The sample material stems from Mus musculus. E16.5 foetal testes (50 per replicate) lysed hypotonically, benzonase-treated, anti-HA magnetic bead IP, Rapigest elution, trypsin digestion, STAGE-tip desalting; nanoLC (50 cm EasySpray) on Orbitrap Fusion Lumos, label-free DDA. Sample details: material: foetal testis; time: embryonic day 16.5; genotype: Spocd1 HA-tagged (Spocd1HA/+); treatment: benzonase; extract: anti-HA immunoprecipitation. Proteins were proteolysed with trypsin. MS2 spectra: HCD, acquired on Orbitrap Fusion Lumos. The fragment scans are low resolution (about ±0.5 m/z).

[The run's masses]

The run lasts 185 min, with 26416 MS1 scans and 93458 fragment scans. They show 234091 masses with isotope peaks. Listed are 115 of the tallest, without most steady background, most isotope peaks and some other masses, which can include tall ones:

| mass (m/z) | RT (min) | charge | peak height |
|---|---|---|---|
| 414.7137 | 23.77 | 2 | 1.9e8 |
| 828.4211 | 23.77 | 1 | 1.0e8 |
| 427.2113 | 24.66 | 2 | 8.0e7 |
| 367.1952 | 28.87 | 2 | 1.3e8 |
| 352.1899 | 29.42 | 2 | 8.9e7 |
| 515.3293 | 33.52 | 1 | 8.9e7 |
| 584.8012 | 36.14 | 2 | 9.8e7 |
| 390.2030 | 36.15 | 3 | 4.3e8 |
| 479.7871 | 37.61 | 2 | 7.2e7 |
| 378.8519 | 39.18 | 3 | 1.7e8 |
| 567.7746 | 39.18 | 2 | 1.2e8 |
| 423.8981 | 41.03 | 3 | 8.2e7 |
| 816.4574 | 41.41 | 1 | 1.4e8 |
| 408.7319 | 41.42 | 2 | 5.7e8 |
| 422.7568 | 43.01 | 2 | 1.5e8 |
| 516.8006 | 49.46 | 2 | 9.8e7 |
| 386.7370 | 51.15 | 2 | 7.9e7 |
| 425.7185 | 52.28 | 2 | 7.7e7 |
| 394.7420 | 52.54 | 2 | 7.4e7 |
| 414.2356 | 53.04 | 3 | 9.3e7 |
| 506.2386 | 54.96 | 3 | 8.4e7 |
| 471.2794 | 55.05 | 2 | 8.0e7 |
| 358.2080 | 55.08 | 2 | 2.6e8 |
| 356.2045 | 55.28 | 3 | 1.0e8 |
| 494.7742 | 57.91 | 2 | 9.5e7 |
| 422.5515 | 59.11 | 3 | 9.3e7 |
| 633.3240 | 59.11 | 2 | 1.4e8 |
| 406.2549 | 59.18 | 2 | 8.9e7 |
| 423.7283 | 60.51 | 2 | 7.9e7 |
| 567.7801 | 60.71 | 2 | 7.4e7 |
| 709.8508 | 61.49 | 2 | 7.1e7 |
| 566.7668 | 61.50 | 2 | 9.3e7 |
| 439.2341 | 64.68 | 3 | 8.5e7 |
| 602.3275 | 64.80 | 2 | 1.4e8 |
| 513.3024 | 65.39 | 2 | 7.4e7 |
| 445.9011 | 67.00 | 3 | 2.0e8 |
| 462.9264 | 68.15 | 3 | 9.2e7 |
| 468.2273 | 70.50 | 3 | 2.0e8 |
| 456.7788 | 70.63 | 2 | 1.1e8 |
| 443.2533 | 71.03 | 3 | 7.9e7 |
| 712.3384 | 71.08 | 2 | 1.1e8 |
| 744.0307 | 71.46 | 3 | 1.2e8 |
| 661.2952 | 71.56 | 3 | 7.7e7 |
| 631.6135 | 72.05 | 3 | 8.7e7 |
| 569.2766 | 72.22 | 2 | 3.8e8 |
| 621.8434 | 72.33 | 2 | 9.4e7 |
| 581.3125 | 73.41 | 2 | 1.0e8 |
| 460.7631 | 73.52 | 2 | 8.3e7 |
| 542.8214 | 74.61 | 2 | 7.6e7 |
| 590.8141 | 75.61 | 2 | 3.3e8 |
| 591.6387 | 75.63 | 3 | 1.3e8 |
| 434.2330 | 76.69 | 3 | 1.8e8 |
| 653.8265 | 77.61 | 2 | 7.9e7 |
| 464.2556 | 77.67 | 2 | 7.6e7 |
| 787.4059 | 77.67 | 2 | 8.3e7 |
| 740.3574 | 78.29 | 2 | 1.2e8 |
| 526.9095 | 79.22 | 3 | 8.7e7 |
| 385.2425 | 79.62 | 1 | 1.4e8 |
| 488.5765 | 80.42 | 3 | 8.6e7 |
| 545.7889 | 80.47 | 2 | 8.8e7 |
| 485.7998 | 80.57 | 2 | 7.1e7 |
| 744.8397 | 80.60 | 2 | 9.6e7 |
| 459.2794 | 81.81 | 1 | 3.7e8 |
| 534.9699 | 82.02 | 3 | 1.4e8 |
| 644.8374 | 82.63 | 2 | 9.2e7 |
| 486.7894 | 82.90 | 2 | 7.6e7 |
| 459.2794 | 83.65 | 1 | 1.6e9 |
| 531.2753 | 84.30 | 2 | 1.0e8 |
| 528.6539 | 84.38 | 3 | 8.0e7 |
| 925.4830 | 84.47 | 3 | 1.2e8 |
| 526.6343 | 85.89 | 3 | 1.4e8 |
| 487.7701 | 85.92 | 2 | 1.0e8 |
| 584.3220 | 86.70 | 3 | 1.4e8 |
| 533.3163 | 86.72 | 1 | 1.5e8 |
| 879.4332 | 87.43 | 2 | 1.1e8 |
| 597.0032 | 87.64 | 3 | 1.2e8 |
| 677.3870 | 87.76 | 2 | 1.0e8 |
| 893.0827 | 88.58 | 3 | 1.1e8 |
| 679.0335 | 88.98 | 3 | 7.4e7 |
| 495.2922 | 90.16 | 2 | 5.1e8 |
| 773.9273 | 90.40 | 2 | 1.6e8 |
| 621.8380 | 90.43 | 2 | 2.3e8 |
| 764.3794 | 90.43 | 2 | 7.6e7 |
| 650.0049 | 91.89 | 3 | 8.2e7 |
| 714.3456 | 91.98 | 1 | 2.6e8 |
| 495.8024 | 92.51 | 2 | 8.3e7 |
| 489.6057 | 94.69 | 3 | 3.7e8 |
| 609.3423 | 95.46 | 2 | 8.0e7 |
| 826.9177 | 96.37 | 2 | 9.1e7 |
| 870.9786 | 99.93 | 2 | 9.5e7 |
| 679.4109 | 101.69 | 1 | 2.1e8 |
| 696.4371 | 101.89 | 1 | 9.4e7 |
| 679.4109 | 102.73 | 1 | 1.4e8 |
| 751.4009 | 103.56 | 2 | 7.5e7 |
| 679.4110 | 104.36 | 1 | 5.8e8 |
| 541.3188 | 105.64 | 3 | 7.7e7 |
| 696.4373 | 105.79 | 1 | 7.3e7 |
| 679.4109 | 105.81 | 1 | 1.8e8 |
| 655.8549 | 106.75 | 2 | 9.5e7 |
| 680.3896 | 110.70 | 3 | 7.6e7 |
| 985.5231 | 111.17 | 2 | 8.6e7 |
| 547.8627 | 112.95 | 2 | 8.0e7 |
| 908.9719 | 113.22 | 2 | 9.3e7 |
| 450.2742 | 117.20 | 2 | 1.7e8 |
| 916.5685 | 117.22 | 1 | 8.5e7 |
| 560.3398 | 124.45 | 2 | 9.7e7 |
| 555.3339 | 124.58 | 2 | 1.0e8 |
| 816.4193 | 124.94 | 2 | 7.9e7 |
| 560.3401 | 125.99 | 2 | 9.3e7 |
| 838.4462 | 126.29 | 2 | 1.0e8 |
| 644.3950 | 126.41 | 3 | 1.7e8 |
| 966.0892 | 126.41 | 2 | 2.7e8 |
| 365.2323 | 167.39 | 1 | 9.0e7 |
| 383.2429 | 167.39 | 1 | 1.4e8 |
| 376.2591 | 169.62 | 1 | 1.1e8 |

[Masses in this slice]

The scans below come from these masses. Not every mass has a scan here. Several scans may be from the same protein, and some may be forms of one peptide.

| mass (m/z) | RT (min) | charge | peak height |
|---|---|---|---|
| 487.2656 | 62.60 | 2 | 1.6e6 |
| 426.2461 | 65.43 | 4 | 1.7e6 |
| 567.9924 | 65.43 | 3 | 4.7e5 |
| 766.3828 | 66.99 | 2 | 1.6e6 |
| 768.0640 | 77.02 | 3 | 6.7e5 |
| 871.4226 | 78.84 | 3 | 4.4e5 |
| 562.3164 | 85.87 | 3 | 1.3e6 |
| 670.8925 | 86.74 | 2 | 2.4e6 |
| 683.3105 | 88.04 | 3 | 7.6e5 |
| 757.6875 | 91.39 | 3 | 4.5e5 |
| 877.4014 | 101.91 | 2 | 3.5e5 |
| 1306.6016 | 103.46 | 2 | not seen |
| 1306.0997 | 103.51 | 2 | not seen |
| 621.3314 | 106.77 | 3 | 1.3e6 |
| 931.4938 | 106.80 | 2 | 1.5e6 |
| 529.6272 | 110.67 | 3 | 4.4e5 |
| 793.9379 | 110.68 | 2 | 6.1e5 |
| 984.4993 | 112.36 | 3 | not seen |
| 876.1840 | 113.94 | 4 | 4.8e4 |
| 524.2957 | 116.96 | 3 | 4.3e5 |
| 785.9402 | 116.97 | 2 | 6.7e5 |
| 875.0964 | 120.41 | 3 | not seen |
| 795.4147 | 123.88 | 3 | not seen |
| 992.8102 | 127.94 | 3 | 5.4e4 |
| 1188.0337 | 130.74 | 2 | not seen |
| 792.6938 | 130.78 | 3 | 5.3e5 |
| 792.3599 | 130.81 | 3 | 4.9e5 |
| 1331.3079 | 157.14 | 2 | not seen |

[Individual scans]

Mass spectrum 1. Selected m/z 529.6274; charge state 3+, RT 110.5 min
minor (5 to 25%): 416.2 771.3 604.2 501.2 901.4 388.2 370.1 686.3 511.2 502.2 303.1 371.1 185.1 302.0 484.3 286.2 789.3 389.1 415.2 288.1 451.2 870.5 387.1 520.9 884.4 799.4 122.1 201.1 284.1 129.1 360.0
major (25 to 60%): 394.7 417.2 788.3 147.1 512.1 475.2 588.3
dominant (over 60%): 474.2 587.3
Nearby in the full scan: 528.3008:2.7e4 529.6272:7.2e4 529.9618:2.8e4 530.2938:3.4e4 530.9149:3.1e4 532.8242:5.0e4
Interpreted peaks: 303.1 -> y3+ +GAR; 360.0 -> y4+ +G; 417.2 -> y5+ +G; 474.2 -> y6+ +G; 587.3 -> y7+ +L; 686.3 -> y8+ +V; 799.4 -> y9+ +L; 870.5 -> y10+ +A; 604.2 -> b6+; 788.3 -> b8+ +IA; 394.7 -> b8++; 901.4 -> b9+ +L; 451.2 -> b9++; 884.4 -> b9-NH3+; 475.2 -> y6+ M+1; 588.3 -> y7+ M+1; 789.3 -> b8+ M+1
Match: M[Oxidation]LTGNAIALVLGGGGAR (confidence 99%)

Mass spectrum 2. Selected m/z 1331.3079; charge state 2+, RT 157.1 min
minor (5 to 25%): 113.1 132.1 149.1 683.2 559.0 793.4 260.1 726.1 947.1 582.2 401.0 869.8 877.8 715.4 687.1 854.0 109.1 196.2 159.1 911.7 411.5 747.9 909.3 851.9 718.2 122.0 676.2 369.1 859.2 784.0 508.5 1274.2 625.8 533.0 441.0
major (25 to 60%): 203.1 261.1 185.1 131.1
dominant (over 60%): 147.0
Interpreted peaks: nothing assigned
Match: not identified

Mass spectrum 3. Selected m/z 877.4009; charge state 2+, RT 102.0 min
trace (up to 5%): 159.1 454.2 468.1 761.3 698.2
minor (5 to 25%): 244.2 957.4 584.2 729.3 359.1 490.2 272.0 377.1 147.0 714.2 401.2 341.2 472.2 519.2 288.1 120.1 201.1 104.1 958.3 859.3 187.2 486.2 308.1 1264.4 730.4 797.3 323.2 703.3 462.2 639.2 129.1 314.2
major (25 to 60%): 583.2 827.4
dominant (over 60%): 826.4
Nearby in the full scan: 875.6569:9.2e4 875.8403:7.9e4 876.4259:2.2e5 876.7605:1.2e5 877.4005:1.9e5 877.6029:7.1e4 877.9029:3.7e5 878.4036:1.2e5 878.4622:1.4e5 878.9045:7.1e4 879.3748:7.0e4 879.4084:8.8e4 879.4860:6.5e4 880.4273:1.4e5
Interpreted peaks: 147.0 -> y1+ +K; 244.2 -> y2+ +P; 519.2 -> y4+ +C[Carbamidomethyl]D; 729.3 -> y6+ +PL; 826.4 -> y7+ +P; 957.4 -> y8+ +M; 1264.4 -> y11+ +SGY; 159.1 -> b2+ +AS; 377.1 -> b4+ +MS; 490.2 -> b5+ +L; 797.3 -> b8+ +SGY; 129.1 -> y1-H2O+; 341.2 -> y3-H2O+; 272.0 -> b3-H2O+; 472.2 -> b5-H2O+; 462.2 -> a5+; 359.1 -> b4-H2O+ or y3+; 104.1 -> immonium M; 730.4 -> y6+ M+1; 827.4 -> y7+ M+1; 958.3 -> y8+ M+1
Match: ASMSLSGYMPPLC[Carbamidomethyl]DPK (confidence 99%)

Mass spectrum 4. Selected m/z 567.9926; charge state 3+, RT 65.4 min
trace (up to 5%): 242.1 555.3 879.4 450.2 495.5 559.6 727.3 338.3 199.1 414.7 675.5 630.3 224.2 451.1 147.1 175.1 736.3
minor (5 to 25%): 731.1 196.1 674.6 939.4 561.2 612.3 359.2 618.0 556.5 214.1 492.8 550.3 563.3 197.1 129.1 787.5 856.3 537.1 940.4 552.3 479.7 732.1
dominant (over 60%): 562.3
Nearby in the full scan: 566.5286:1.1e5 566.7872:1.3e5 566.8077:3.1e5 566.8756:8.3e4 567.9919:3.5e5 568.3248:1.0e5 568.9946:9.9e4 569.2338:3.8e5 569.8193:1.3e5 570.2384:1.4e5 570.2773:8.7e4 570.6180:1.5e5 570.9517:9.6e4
Interpreted peaks: 175.1 -> y1+ +R; 359.2 -> y3+ +PS; 555.3 -> y5+ +PV; 612.3 -> y6+ +G; 727.3 -> y7+ +D; 856.3 -> y8+ +E; 492.8 -> y9++ +K; 561.2 -> y10++ +H; 618.0 -> y11++ +L; 674.6 -> y12++ +L; 731.1 -> y13++ +I; 787.5 -> y14++ +L; 242.1 -> b2+ +QL; 552.3 -> y10-H2O++; 224.2 -> b2-H2O+; 414.7 -> b7-H2O++; 214.1 -> a2+; 562.3 -> precursor-H2O+++
Match: QLILLHKEDGPVPSR (confidence 99%)

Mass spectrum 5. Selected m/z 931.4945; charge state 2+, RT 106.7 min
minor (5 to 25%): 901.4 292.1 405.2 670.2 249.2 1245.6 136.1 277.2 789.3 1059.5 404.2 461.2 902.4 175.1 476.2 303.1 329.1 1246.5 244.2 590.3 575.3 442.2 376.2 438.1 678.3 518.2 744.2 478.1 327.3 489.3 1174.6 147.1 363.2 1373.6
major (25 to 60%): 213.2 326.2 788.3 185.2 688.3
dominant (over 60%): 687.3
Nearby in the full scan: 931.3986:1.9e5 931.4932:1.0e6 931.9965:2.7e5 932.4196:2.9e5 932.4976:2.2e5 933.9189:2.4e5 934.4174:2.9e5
Interpreted peaks: 175.1 -> y1+ +R; 303.1 -> y2+ +Q; 404.2 -> y3+ +T; 590.3 -> y4+ +W; 687.3 -> y5+ +P; 788.3 -> y6+ +T; 901.4 -> y7+ +L; 1059.5 -> y9+ +GT; 1174.6 -> y10+ +D; 1245.6 -> y11+ +A; 1373.6 -> y12+ +Q; 213.2 -> b2+ +IV; 326.2 -> b3+ +L; 489.3 -> b4+ +Y; 678.3 -> y12-H2O++; 185.2 -> a2+; 461.2 -> a4+; 670.2 -> y5-NH3+ or b6-H2O+; 136.1 -> immonium Y; 789.3 -> y6+ M+1; 902.4 -> y7+ M+1; 1246.5 -> y11+ M+1
Match: IVLYQADGTLTPWTQR (confidence 99%)

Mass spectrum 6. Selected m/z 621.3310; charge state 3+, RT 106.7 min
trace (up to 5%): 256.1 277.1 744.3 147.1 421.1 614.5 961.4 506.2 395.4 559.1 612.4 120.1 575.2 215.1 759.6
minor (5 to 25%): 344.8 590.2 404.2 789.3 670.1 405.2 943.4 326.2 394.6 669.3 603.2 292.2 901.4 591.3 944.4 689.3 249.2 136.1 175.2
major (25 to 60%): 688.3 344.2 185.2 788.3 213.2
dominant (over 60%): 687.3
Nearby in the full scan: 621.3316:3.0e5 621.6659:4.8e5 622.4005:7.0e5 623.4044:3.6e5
Same neutral mass as scan 5, in a different charge state and at about the same time. Recurring here: scan 5's b2+, b3+, y1+, y3+, y4+, y5+, y6+ and y7+.
Interpreted peaks: 175.2 -> y1+ +R; 404.2 -> y3+ +TQ; 590.2 -> y4+ +W; 687.3 -> y5+ +P; 344.2 -> y5++; 788.3 -> y6+ +T; 394.6 -> y6++; 901.4 -> y7+ +L; 213.2 -> b2+ +IV; 326.2 -> b3+ +L; 961.4 -> b9+; 669.3 -> y5-H2O+; 943.4 -> b9-H2O+; 185.2 -> a2+; 136.1 -> immonium Y; 591.3 -> y4+ M+1; 789.3 -> y6+ M+1
Match: IVLYQADGTLTPWTQR (confidence 99%)

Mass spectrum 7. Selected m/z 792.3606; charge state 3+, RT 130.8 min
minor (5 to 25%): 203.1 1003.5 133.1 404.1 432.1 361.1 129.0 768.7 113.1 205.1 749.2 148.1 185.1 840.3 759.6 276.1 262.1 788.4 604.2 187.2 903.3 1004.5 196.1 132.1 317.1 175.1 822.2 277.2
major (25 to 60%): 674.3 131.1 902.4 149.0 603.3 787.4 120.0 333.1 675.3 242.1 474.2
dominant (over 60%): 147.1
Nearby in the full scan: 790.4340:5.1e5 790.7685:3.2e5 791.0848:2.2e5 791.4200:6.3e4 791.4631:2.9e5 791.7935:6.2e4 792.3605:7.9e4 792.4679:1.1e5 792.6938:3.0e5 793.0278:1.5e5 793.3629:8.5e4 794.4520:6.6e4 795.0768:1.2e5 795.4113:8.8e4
Interpreted peaks: 175.1 -> y1+ +R; 262.1 -> y2+ +S; 361.1 -> y3+ +V; 474.2 -> y4+ +I; 603.3 -> y5+ +E; 674.3 -> y6+ +A; 787.4 -> y7+ +L; 902.4 -> y8+ +D; 1003.5 -> y9+ +T; 768.7 -> y14++; 276.1 -> b2+ +DC[Carbamidomethyl]; 333.1 -> b3+ +G; 432.1 -> b4+ +V; 840.3 -> b7+ +FTC[Carbamidomethyl]; 822.2 -> b7-H2O+; 404.1 -> a4+; 120.0 -> immonium F; 604.2 -> y5+ M+1; 675.3 -> y6+ M+1; 788.4 -> y7+ M+1; 903.3 -> y8+ M+1; 1004.5 -> y9+ M+1
Match: DC[Carbamidomethyl]GVFTC[Carbamidomethyl]PNSSFTDLAEIVSR (confidence 99%)

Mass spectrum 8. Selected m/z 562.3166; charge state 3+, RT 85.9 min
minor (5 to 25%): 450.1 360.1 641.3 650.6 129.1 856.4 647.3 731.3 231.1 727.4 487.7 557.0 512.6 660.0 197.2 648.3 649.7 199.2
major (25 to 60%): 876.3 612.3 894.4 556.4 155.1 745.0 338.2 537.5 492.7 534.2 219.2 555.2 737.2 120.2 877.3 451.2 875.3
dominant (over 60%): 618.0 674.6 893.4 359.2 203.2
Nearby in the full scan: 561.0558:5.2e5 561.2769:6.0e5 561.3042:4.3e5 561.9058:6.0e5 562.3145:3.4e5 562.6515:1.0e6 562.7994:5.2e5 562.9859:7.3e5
Compared with scan 4, the neutral mass is about 17.03 Da lighter. The peaks in common include scan 4's y5+, y6+, y7+, y8+, y9++, y11++, y12++ and y13++.
Interpreted peaks: 359.2 -> y3+ +PSR; 555.2 -> y5+ +PV; 612.3 -> y6+ +G; 727.4 -> y7+ +D; 856.4 -> y8+ +E; 492.7 -> y9++ +K; 618.0 -> y11++ +LH; 674.6 -> y12++ +L; 450.1 -> y12+++; 731.3 -> y13++ +I; 487.7 -> y13+++; 338.2 -> b3+ +[Gln->pyro-Glu]-QLI; 451.2 -> b4+ +L; 537.5 -> b9++; 556.4 -> precursor-H2O+++; 360.1 -> y3+ M+1
Match: [Gln->pyro-Glu]-QLILLHKEDGPVPSR (confidence 99%)

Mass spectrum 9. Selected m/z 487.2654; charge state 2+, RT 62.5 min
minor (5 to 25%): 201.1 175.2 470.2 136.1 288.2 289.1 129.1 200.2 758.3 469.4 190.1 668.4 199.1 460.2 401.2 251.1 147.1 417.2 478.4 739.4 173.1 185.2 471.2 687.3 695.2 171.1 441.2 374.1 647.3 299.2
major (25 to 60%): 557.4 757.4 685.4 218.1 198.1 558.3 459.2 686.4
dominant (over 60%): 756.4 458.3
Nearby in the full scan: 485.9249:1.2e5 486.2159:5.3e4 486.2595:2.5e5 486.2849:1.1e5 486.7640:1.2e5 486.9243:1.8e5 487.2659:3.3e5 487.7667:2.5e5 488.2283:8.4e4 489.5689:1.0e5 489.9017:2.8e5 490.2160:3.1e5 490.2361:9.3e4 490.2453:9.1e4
Interpreted peaks: 175.2 -> y1+ +R; 288.2 -> y2+ +L; 401.2 -> y3+ +I; 458.3 -> y4+ +G; 557.4 -> y5+ +V; 685.4 -> y6+ +Q; 756.4 -> y7+ +A; 218.1 -> b2+ +GC[Carbamidomethyl]; 289.1 -> b3+ +A; 417.2 -> b4+ +Q; 441.2 -> y4-NH3+; 190.1 -> a2+; 668.4 -> y6-NH3+ or b7-H2O+; 478.4 -> precursor-H2O++; 459.2 -> y4+ M+1; 558.3 -> y5+ M+1; 757.4 -> y7+ M+1
Match: GC[Carbamidomethyl]AQVGILR (confidence 99%)

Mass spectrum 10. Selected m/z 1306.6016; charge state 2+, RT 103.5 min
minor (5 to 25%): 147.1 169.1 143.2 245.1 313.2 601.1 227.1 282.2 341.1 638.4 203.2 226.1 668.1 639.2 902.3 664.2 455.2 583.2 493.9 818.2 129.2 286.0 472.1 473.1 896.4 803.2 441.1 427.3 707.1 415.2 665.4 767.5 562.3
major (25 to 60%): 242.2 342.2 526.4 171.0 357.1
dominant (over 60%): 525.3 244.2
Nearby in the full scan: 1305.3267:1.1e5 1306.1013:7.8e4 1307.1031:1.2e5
Interpreted peaks: 147.1 -> y1+ +K; 244.2 -> y2+ +P; 357.1 -> y3+ +I; 525.3 -> y5+ +PA; 638.4 -> y6+ +L; 767.5 -> y7+ +E; 896.4 -> y8+ +E; 171.0 -> b2+ +VA; 242.2 -> b3+ +A; 341.1 -> b4+ +V; 902.3 -> b9+; 129.2 -> y1-H2O+; 226.1 -> y2-H2O+; 227.1 -> y2-NH3+; 143.2 -> a2+; 313.2 -> a4+; 526.4 -> y5+ M+1
Match: VAAVDDESDYQTEYEEELPAIPK at M+1 (confidence 99%)

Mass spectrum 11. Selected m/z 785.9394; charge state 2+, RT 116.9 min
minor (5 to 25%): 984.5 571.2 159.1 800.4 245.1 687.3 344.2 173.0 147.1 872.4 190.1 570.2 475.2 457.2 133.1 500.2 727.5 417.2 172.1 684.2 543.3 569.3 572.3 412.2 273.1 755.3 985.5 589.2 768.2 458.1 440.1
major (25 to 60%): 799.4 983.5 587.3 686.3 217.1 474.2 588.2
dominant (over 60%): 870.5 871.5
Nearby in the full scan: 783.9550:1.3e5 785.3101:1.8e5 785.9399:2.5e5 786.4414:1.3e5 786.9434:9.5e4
Compared with scan 1, this peptide measures about 16.00 Da lighter. Shared peaks include that scan's y5+, y6+, y7+, y8+, y9+ and y10+. Shifted by that mass: that scan's b6+ to 588.2.
Interpreted peaks: 417.2 -> y5+; 474.2 -> y6+ +G; 587.3 -> y7+ +L; 686.3 -> y8+ +V; 344.2 -> y8++; 799.4 -> y9+ +L; 870.5 -> y10+ +A; 983.5 -> y11+ +I; 245.1 -> b2+ +ML; 588.2 -> b6+; 984.5 -> b10+; 457.2 -> y6-NH3+; 569.3 -> y7-H2O+; 500.2 -> b5-NH3+; 571.2 -> b6-NH3+; 684.2 -> b7-NH3+; 755.3 -> b8-NH3+; 217.1 -> a2+; 570.2 -> b6-H2O+ or y7-NH3+; 475.2 -> y6+ M+1; 572.3 -> b6-NH3+ M+1; 589.2 -> b6+ M+1; 687.3 -> y8+ M+1; 800.4 -> y9+ M+1; 871.5 -> y10+ M+1; 985.5 -> b10+ M+1
Match: MLTGNAIALVLGGGGAR (confidence 99%)

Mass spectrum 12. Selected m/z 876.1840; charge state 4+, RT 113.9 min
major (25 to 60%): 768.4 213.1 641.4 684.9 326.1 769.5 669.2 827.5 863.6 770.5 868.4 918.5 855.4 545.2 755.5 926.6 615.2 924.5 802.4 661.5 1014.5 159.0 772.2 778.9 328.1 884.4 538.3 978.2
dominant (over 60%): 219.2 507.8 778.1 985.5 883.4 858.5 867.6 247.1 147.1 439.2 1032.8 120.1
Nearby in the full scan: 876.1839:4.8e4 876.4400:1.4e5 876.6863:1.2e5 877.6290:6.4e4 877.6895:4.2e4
Interpreted peaks: 1014.5 -> y9+; 615.2 -> b7+
Match: ASEGQAAGPPIAGQEALTQGLWSGPLPGLTSHC[Carbamidomethyl]SR (confidence 60%)

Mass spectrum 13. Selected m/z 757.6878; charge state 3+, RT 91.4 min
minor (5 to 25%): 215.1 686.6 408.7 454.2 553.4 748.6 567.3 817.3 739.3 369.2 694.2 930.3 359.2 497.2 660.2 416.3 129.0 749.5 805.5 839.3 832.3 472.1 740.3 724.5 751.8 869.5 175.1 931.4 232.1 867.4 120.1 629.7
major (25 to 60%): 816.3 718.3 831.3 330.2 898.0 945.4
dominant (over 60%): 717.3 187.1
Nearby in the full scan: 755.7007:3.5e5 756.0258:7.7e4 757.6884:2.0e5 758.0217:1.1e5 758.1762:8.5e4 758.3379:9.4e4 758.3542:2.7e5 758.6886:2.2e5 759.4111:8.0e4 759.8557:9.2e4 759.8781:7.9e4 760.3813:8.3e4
Interpreted peaks: 175.1 -> y1+ +R; 232.1 -> y2+ +G; 369.2 -> y3+ +H; 497.2 -> y4+ +Q; 660.2 -> y5+ +Y; 717.3 -> y6+ +G; 359.2 -> y6++; 816.3 -> y7+ +V; 408.7 -> y7++; 945.4 -> y8+ +E; 553.4 -> y9++ +C[Carbamidomethyl]; 805.5 -> y13++; 869.5 -> y14++ +K; 898.0 -> y15++ +G; 215.1 -> b2+ +TL; 330.2 -> b3+ +D; 187.1 -> a2+; 751.8 -> precursor-H2O+++; 120.1 -> immonium F; 718.3 -> y6+ M+1; 817.3 -> y7+ M+1
Match: TLDFGKFDEIC[Carbamidomethyl]EVGYQHGR (confidence 99%)

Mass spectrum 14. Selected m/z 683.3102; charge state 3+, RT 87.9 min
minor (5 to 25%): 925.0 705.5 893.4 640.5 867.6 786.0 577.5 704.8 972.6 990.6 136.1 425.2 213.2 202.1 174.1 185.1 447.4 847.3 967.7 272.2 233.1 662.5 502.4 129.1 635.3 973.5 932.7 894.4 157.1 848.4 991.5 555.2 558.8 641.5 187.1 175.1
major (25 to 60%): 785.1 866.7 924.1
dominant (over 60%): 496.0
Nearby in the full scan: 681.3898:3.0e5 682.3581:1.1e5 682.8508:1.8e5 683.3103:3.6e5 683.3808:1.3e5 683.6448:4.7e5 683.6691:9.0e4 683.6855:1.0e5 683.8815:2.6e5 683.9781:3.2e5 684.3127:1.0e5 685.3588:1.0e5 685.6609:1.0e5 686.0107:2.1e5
Interpreted peaks: 425.2 -> y3+ +SYR; 213.2 -> y3++; 847.3 -> y7+; 502.4 -> y8++ +R; 558.8 -> y9++ +L; 640.5 -> y10++ +Y; 704.8 -> y11++ +E; 785.1 -> y12++ +C[Carbamidomethyl]; 866.7 -> y13++ +Y; 924.1 -> y14++ +D; 967.7 -> y15++ +S; 202.1 -> b2+ +NS; 157.1 -> y1-H2O+; 635.3 -> y5-H2O+; 185.1 -> b2-NH3+; 174.1 -> a2+; 136.1 -> immonium Y; 848.4 -> y7+ M+1
Match: NSDYC[Carbamidomethyl]EYLRPPIDSYR (confidence 99%)

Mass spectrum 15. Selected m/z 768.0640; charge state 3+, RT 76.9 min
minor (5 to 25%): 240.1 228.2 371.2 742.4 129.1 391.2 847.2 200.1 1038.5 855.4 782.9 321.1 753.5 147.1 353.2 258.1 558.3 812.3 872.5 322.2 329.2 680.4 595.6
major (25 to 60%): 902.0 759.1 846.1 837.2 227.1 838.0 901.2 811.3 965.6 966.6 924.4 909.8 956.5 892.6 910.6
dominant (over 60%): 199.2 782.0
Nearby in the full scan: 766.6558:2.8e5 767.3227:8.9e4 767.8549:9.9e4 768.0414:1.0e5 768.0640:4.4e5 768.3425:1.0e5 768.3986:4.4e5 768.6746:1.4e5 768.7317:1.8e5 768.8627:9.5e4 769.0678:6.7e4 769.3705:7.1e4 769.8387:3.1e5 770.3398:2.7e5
Interpreted peaks: 147.1 -> y1+ +K; 321.1 -> y3+ +SS; 811.3 -> y8+; 924.4 -> y9+ +L; 595.6 -> y11++ +HQ; 753.5 -> y15++; 782.0 -> y16++ +G; 846.1 -> y17++ +Q; 909.8 -> y18++ +Q; 227.1 -> b2+ +IL; 371.2 -> b4+ +GS; 129.1 -> y1-H2O+; 353.2 -> b4-H2O+; 199.2 -> a2+; 1038.5 -> y21++ or b11-H2O+; 812.3 -> y8+ M+1
Match: ILGSLQQGSATGHQLGFNTASSK (confidence 99%)

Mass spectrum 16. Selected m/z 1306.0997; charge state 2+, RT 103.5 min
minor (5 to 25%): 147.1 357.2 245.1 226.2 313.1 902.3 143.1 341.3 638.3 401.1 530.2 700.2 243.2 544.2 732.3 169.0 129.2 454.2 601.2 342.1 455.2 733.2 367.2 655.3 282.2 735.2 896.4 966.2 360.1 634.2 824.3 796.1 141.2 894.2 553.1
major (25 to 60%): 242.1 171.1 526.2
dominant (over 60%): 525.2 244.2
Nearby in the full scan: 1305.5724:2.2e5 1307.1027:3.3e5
Interpreted peaks: 147.1 -> y1+ +K; 244.2 -> y2+ +P; 357.2 -> y3+ +I; 525.2 -> y5+ +PA; 638.3 -> y6+ +L; 896.4 -> y8+ +EE; 171.1 -> b2+ +VA; 242.1 -> b3+ +A; 341.3 -> b4+ +V; 700.2 -> b7+ +DDE; 902.3 -> b9+ +SD; 226.2 -> y2-H2O+; 553.1 -> b6-H2O+; 143.1 -> a2+; 313.1 -> a4+; 526.2 -> y5+ M+1
Match: VAAVDDESDYQTEYEEELPAIPK (confidence 99%)

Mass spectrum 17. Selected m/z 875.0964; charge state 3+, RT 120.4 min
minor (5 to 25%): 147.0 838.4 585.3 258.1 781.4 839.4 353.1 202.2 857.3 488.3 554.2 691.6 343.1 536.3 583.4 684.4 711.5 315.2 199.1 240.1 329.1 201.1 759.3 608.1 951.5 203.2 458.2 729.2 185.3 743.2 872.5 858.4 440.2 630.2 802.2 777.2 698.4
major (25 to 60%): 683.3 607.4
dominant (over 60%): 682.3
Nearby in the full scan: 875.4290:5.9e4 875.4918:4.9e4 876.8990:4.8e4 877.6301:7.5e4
Interpreted peaks: 147.0 -> y1+ +K; 759.3 -> y8+; 872.5 -> y9+ +I; 607.4 -> y12++ +PED; 691.6 -> y14++ +PA; 202.2 -> b2+ +SN; 315.2 -> b3+ +I; 682.3 -> y14-H2O++
Match: SNIC[Carbamidomethyl]MPDPLLTPAPEDIQAGLAGDK (confidence 90%)

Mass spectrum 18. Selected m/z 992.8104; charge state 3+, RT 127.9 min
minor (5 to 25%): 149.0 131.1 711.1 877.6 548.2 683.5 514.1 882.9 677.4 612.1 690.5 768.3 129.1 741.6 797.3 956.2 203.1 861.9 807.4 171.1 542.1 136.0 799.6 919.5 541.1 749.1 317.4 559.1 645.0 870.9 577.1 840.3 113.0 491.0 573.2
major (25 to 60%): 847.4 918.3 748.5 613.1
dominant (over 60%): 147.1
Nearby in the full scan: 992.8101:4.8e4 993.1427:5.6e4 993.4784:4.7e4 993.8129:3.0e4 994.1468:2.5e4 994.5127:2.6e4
Interpreted peaks: 147.1 -> y1+ +K; 317.4 -> y3+ +AV; 677.4 -> y6+ +EC[Carbamidomethyl]A; 748.5 -> y7+ +A; 847.4 -> y8+ +V; 918.3 -> y9+ +A; 749.1 -> y14++; 171.1 -> b2+ +VA; 711.1 -> b6+; 768.3 -> b7+ +G; 797.3 -> b15++; 840.3 -> b16++ +S; 129.1 -> y1-H2O+; 548.2 -> y5+ or b5+; 136.0 -> immonium Y
Match: VAVDYYGPC[Carbamidomethyl]QAVGVLSEYSAVAEC[Carbamidomethyl]AAVK (confidence 90%)

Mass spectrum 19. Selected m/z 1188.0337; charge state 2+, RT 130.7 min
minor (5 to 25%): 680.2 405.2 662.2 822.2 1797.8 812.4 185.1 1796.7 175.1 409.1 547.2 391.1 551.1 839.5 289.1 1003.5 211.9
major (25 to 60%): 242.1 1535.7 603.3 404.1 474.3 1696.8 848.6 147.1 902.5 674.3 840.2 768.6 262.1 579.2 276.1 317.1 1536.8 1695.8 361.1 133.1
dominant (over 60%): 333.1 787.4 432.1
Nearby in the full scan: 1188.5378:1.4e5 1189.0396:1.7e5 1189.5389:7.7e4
The same neutral mass as scan 7, in a different charge state and at about the same time. Shared peaks include that scan's y3+, y4+, y5+, y6+, y7+, y8+, y9+ and y14++.
Interpreted peaks: 175.1 -> y1+ +R; 262.1 -> y2+ +S; 361.1 -> y3+ +V; 474.3 -> y4+ +I; 603.3 -> y5+ +E; 674.3 -> y6+ +A; 787.4 -> y7+ +L; 902.5 -> y8+ +D; 1003.5 -> y9+ +T; 1535.7 -> y14+; 768.6 -> y14++; 1695.8 -> y15+ +C[Carbamidomethyl]; 848.6 -> y15++; 1796.7 -> y16+ +T; 276.1 -> b2+ +DC[Carbamidomethyl]; 333.1 -> b3+ +G; 432.1 -> b4+ +V; 579.2 -> b5+ +F; 680.2 -> b6+ +T; 840.2 -> b7+ +C[Carbamidomethyl]; 839.5 -> y15-H2O++; 662.2 -> b6-H2O+; 822.2 -> b7-H2O+; 404.1 -> a4+; 551.1 -> a5+; 812.4 -> a7+; 1536.8 -> y14+ M+1; 1797.8 -> y16+ M+1
Match: DC[Carbamidomethyl]GVFTC[Carbamidomethyl]PNSSFTDLAEIVSR (confidence 99%)

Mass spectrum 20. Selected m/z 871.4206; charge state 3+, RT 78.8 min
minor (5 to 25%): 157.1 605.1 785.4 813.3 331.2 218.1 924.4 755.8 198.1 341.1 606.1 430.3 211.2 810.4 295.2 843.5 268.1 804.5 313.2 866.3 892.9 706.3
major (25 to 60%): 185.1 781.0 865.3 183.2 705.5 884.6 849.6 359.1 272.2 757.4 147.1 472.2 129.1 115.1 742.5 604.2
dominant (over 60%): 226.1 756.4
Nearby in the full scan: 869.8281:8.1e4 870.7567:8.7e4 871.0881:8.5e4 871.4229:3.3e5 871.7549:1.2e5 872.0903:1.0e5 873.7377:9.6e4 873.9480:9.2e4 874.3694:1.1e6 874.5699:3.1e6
Interpreted peaks: 147.1 -> y1+ +K; 218.1 -> y2+ +A; 331.2 -> y3+ +L; 430.3 -> y4+ +V; 924.4 -> y8+; 756.4 -> y14++; 813.3 -> y15++ +D; 884.6 -> y17++ +AA; 781.0 -> y22+++; 185.1 -> b2+ +LA; 272.2 -> b3+ +S; 129.1 -> y1-H2O+; 313.2 -> y3-H2O+; 804.5 -> y15-H2O++; 157.1 -> a2+; 865.3 -> precursor-H2O+++
Match: LASPQPSYAADANDSKAEYSDVLAK at M+1 (confidence 80%)

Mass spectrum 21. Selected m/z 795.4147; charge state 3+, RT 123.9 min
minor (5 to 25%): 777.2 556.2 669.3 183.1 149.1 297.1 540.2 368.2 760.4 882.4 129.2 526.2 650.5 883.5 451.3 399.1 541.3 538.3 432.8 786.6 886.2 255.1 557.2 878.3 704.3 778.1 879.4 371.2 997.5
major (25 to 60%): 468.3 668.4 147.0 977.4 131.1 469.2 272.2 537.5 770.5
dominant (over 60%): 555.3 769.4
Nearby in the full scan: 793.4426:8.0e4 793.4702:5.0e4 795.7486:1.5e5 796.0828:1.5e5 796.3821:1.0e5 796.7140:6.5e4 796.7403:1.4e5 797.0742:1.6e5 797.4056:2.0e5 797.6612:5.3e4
Interpreted peaks: 272.2 -> y2+ +PR; 371.2 -> y3+ +V; 468.3 -> y4+ +P; 555.3 -> y5+ +S; 668.4 -> y6+ +L; 769.4 -> y7+ +T; 882.4 -> y8+ +L; 997.5 -> y9+ +D; 704.3 -> y13++; 297.1 -> b4+; 368.2 -> b5+ +A; 540.2 -> b7+ +TA; 760.4 -> b9+ +GY; 977.4 -> b11+ +GC[Carbamidomethyl]; 255.1 -> y2-NH3+; 451.3 -> y4-NH3+ or b6-H2O+; 556.2 -> y5+ M+1; 669.3 -> y6+ M+1; 770.5 -> y7+ M+1
Match: GPAAATAGYGC[Carbamidomethyl]PLLSDLTLSPVPR (confidence 99%)

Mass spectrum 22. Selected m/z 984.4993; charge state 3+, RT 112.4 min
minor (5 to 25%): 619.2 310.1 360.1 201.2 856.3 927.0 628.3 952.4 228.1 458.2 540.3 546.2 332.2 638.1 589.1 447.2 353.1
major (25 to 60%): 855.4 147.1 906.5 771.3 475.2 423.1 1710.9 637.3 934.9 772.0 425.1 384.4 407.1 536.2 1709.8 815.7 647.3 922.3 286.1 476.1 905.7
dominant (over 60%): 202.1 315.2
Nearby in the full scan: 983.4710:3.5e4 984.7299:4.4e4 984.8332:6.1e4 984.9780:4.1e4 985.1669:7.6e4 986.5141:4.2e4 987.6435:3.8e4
Against scan 17, this peptide measures about 328.21 Da heavier. Shared peaks include that scan's b2+, b3+ and y1+. Shifted by that mass, divided by the ion's charge: that scan's y12++ to 771.3 (y15++ here), y14++ to 855.4 (y17++ here).
Interpreted peaks: 147.1 -> y1+ +K; 647.3 -> y6+; 771.3 -> y15++; 1709.8 -> y17+ +PA; 855.4 -> y17++; 202.1 -> b2+ +SN; 315.2 -> b3+ +I; 475.2 -> b4+ +C[Carbamidomethyl]; 589.1 -> b5-NH3+; 447.2 -> a4+; 458.2 -> b4-NH3+ or b8++; 1710.9 -> y17+ M+1
Match: SNIC[Carbamidomethyl]MPDPLLTPAPEDIQAGLAGDKISK (confidence 90%)

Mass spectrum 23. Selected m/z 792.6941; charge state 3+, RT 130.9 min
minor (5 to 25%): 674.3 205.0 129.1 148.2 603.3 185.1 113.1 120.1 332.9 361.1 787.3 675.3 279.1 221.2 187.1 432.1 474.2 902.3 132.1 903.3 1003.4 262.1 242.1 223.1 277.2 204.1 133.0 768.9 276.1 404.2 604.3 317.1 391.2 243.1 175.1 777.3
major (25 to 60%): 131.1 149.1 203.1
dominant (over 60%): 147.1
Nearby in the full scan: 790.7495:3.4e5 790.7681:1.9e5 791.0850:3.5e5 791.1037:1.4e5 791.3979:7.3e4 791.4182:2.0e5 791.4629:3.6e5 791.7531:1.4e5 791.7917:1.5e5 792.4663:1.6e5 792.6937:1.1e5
Interpreted peaks: 175.1 -> y1+ +R; 262.1 -> y2+ +S; 361.1 -> y3+ +V; 474.2 -> y4+ +I; 603.3 -> y5+ +E; 674.3 -> y6+ +A; 787.3 -> y7+ +L; 902.3 -> y8+ +D; 1003.4 -> y9+ +T; 276.1 -> b2+ +DC[Carbamidomethyl]; 332.9 -> b3+ +G; 432.1 -> b4+ +V; 120.1 -> immonium F; 675.3 -> y6+ M+1
Match: DC[Carbamidomethyl]GVFTC[Carbamidomethyl]PNSSFTDLAEIVSR at M+1 (confidence 98%)

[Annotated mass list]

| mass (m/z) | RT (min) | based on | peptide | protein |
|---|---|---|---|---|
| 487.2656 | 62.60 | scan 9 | GC[Carbamidomethyl]AQVGILR | Pnpla7 |
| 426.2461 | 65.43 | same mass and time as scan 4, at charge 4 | QLILLHKEDGPVPSR | Pnpla7 |
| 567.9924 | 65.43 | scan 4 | QLILLHKEDGPVPSR | Pnpla7 |
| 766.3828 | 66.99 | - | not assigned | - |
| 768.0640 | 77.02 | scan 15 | ILGSLQQGSATGHQLGFNTASSK | Pnpla7 |
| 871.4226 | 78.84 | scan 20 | LASPQPSYAADANDSKAEYSDVLAK at M+1 (uncertain) | Ahdc1, if the peptide is right |
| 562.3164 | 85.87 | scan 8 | [Gln->pyro-Glu]-QLILLHKEDGPVPSR | Pnpla7 |
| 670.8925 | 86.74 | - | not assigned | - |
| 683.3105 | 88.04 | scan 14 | NSDYC[Carbamidomethyl]EYLRPPIDSYR | Pnpla7 |
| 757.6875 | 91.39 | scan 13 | TLDFGKFDEIC[Carbamidomethyl]EVGYQHGR | Pnpla7 |
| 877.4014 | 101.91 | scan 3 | ASMSLSGYMPPLC[Carbamidomethyl]DPK | Pnpla7 |
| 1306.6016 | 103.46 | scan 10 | VAAVDDESDYQTEYEEELPAIPK at M+1 | Pnpla7 |
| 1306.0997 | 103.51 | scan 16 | VAAVDDESDYQTEYEEELPAIPK | Pnpla7 |
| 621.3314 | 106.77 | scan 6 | IVLYQADGTLTPWTQR | Pnpla7 |
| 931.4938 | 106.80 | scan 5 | IVLYQADGTLTPWTQR | Pnpla7 |
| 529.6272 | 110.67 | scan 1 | M[Oxidation]LTGNAIALVLGGGGAR | Pnpla7 |
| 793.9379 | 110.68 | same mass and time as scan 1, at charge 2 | M[Oxidation]LTGNAIALVLGGGGAR | Pnpla7 |
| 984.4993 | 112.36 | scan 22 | SNIC[Carbamidomethyl]MPDPLLTPAPEDIQAGLAGDKISK | Pop1 |
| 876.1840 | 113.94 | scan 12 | ASEGQAAGPPIAGQEALTQGLWSGPLPGLTSHC[Carbamidomethyl]SR (uncertain) | Pop1, if the peptide is right |
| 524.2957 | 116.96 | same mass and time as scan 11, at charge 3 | MLTGNAIALVLGGGGAR | Pnpla7 |
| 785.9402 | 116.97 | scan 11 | MLTGNAIALVLGGGGAR | Pnpla7 |
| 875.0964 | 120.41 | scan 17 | SNIC[Carbamidomethyl]MPDPLLTPAPEDIQAGLAGDK | Pop1 |
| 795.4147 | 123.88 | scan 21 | GPAAATAGYGC[Carbamidomethyl]PLLSDLTLSPVPR | Ahdc1 |
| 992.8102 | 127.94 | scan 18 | VAVDYYGPC[Carbamidomethyl]QAVGVLSEYSAVAEC[Carbamidomethyl]AAVK | Reck |
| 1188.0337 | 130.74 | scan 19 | DC[Carbamidomethyl]GVFTC[Carbamidomethyl]PNSSFTDLAEIVSR | Pnpla7 |
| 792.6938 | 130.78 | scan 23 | DC[Carbamidomethyl]GVFTC[Carbamidomethyl]PNSSFTDLAEIVSR at M+1 | Pnpla7 |
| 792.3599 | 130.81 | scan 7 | DC[Carbamidomethyl]GVFTC[Carbamidomethyl]PNSSFTDLAEIVSR | Pnpla7 |
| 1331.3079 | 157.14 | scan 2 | not assigned | - |

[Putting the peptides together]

- Scans 1, 3, 4, 5, 6, 7, 8, 9, 10, 11, 13, 14, 15, 16, 19 and 23: 10 peptides of Patatin-like phospholipase domain-containing protein 7 (Pnpla7, A2AJ88). These scans cover residues 719-741, 820-835, 872-886, 942-967, 1081-1096, 1186-1220, 1247-1267 and 1273-1295 of its 1352 residues.
- Scans 17 and 22: 2 peptides of Processing of 1, ribonuclease P/MRP family, (S. cerevisiae) (Pop1, Q8K205). These scans cover residues 355-382 of its 1045 residues. Scan 12 may belong here too.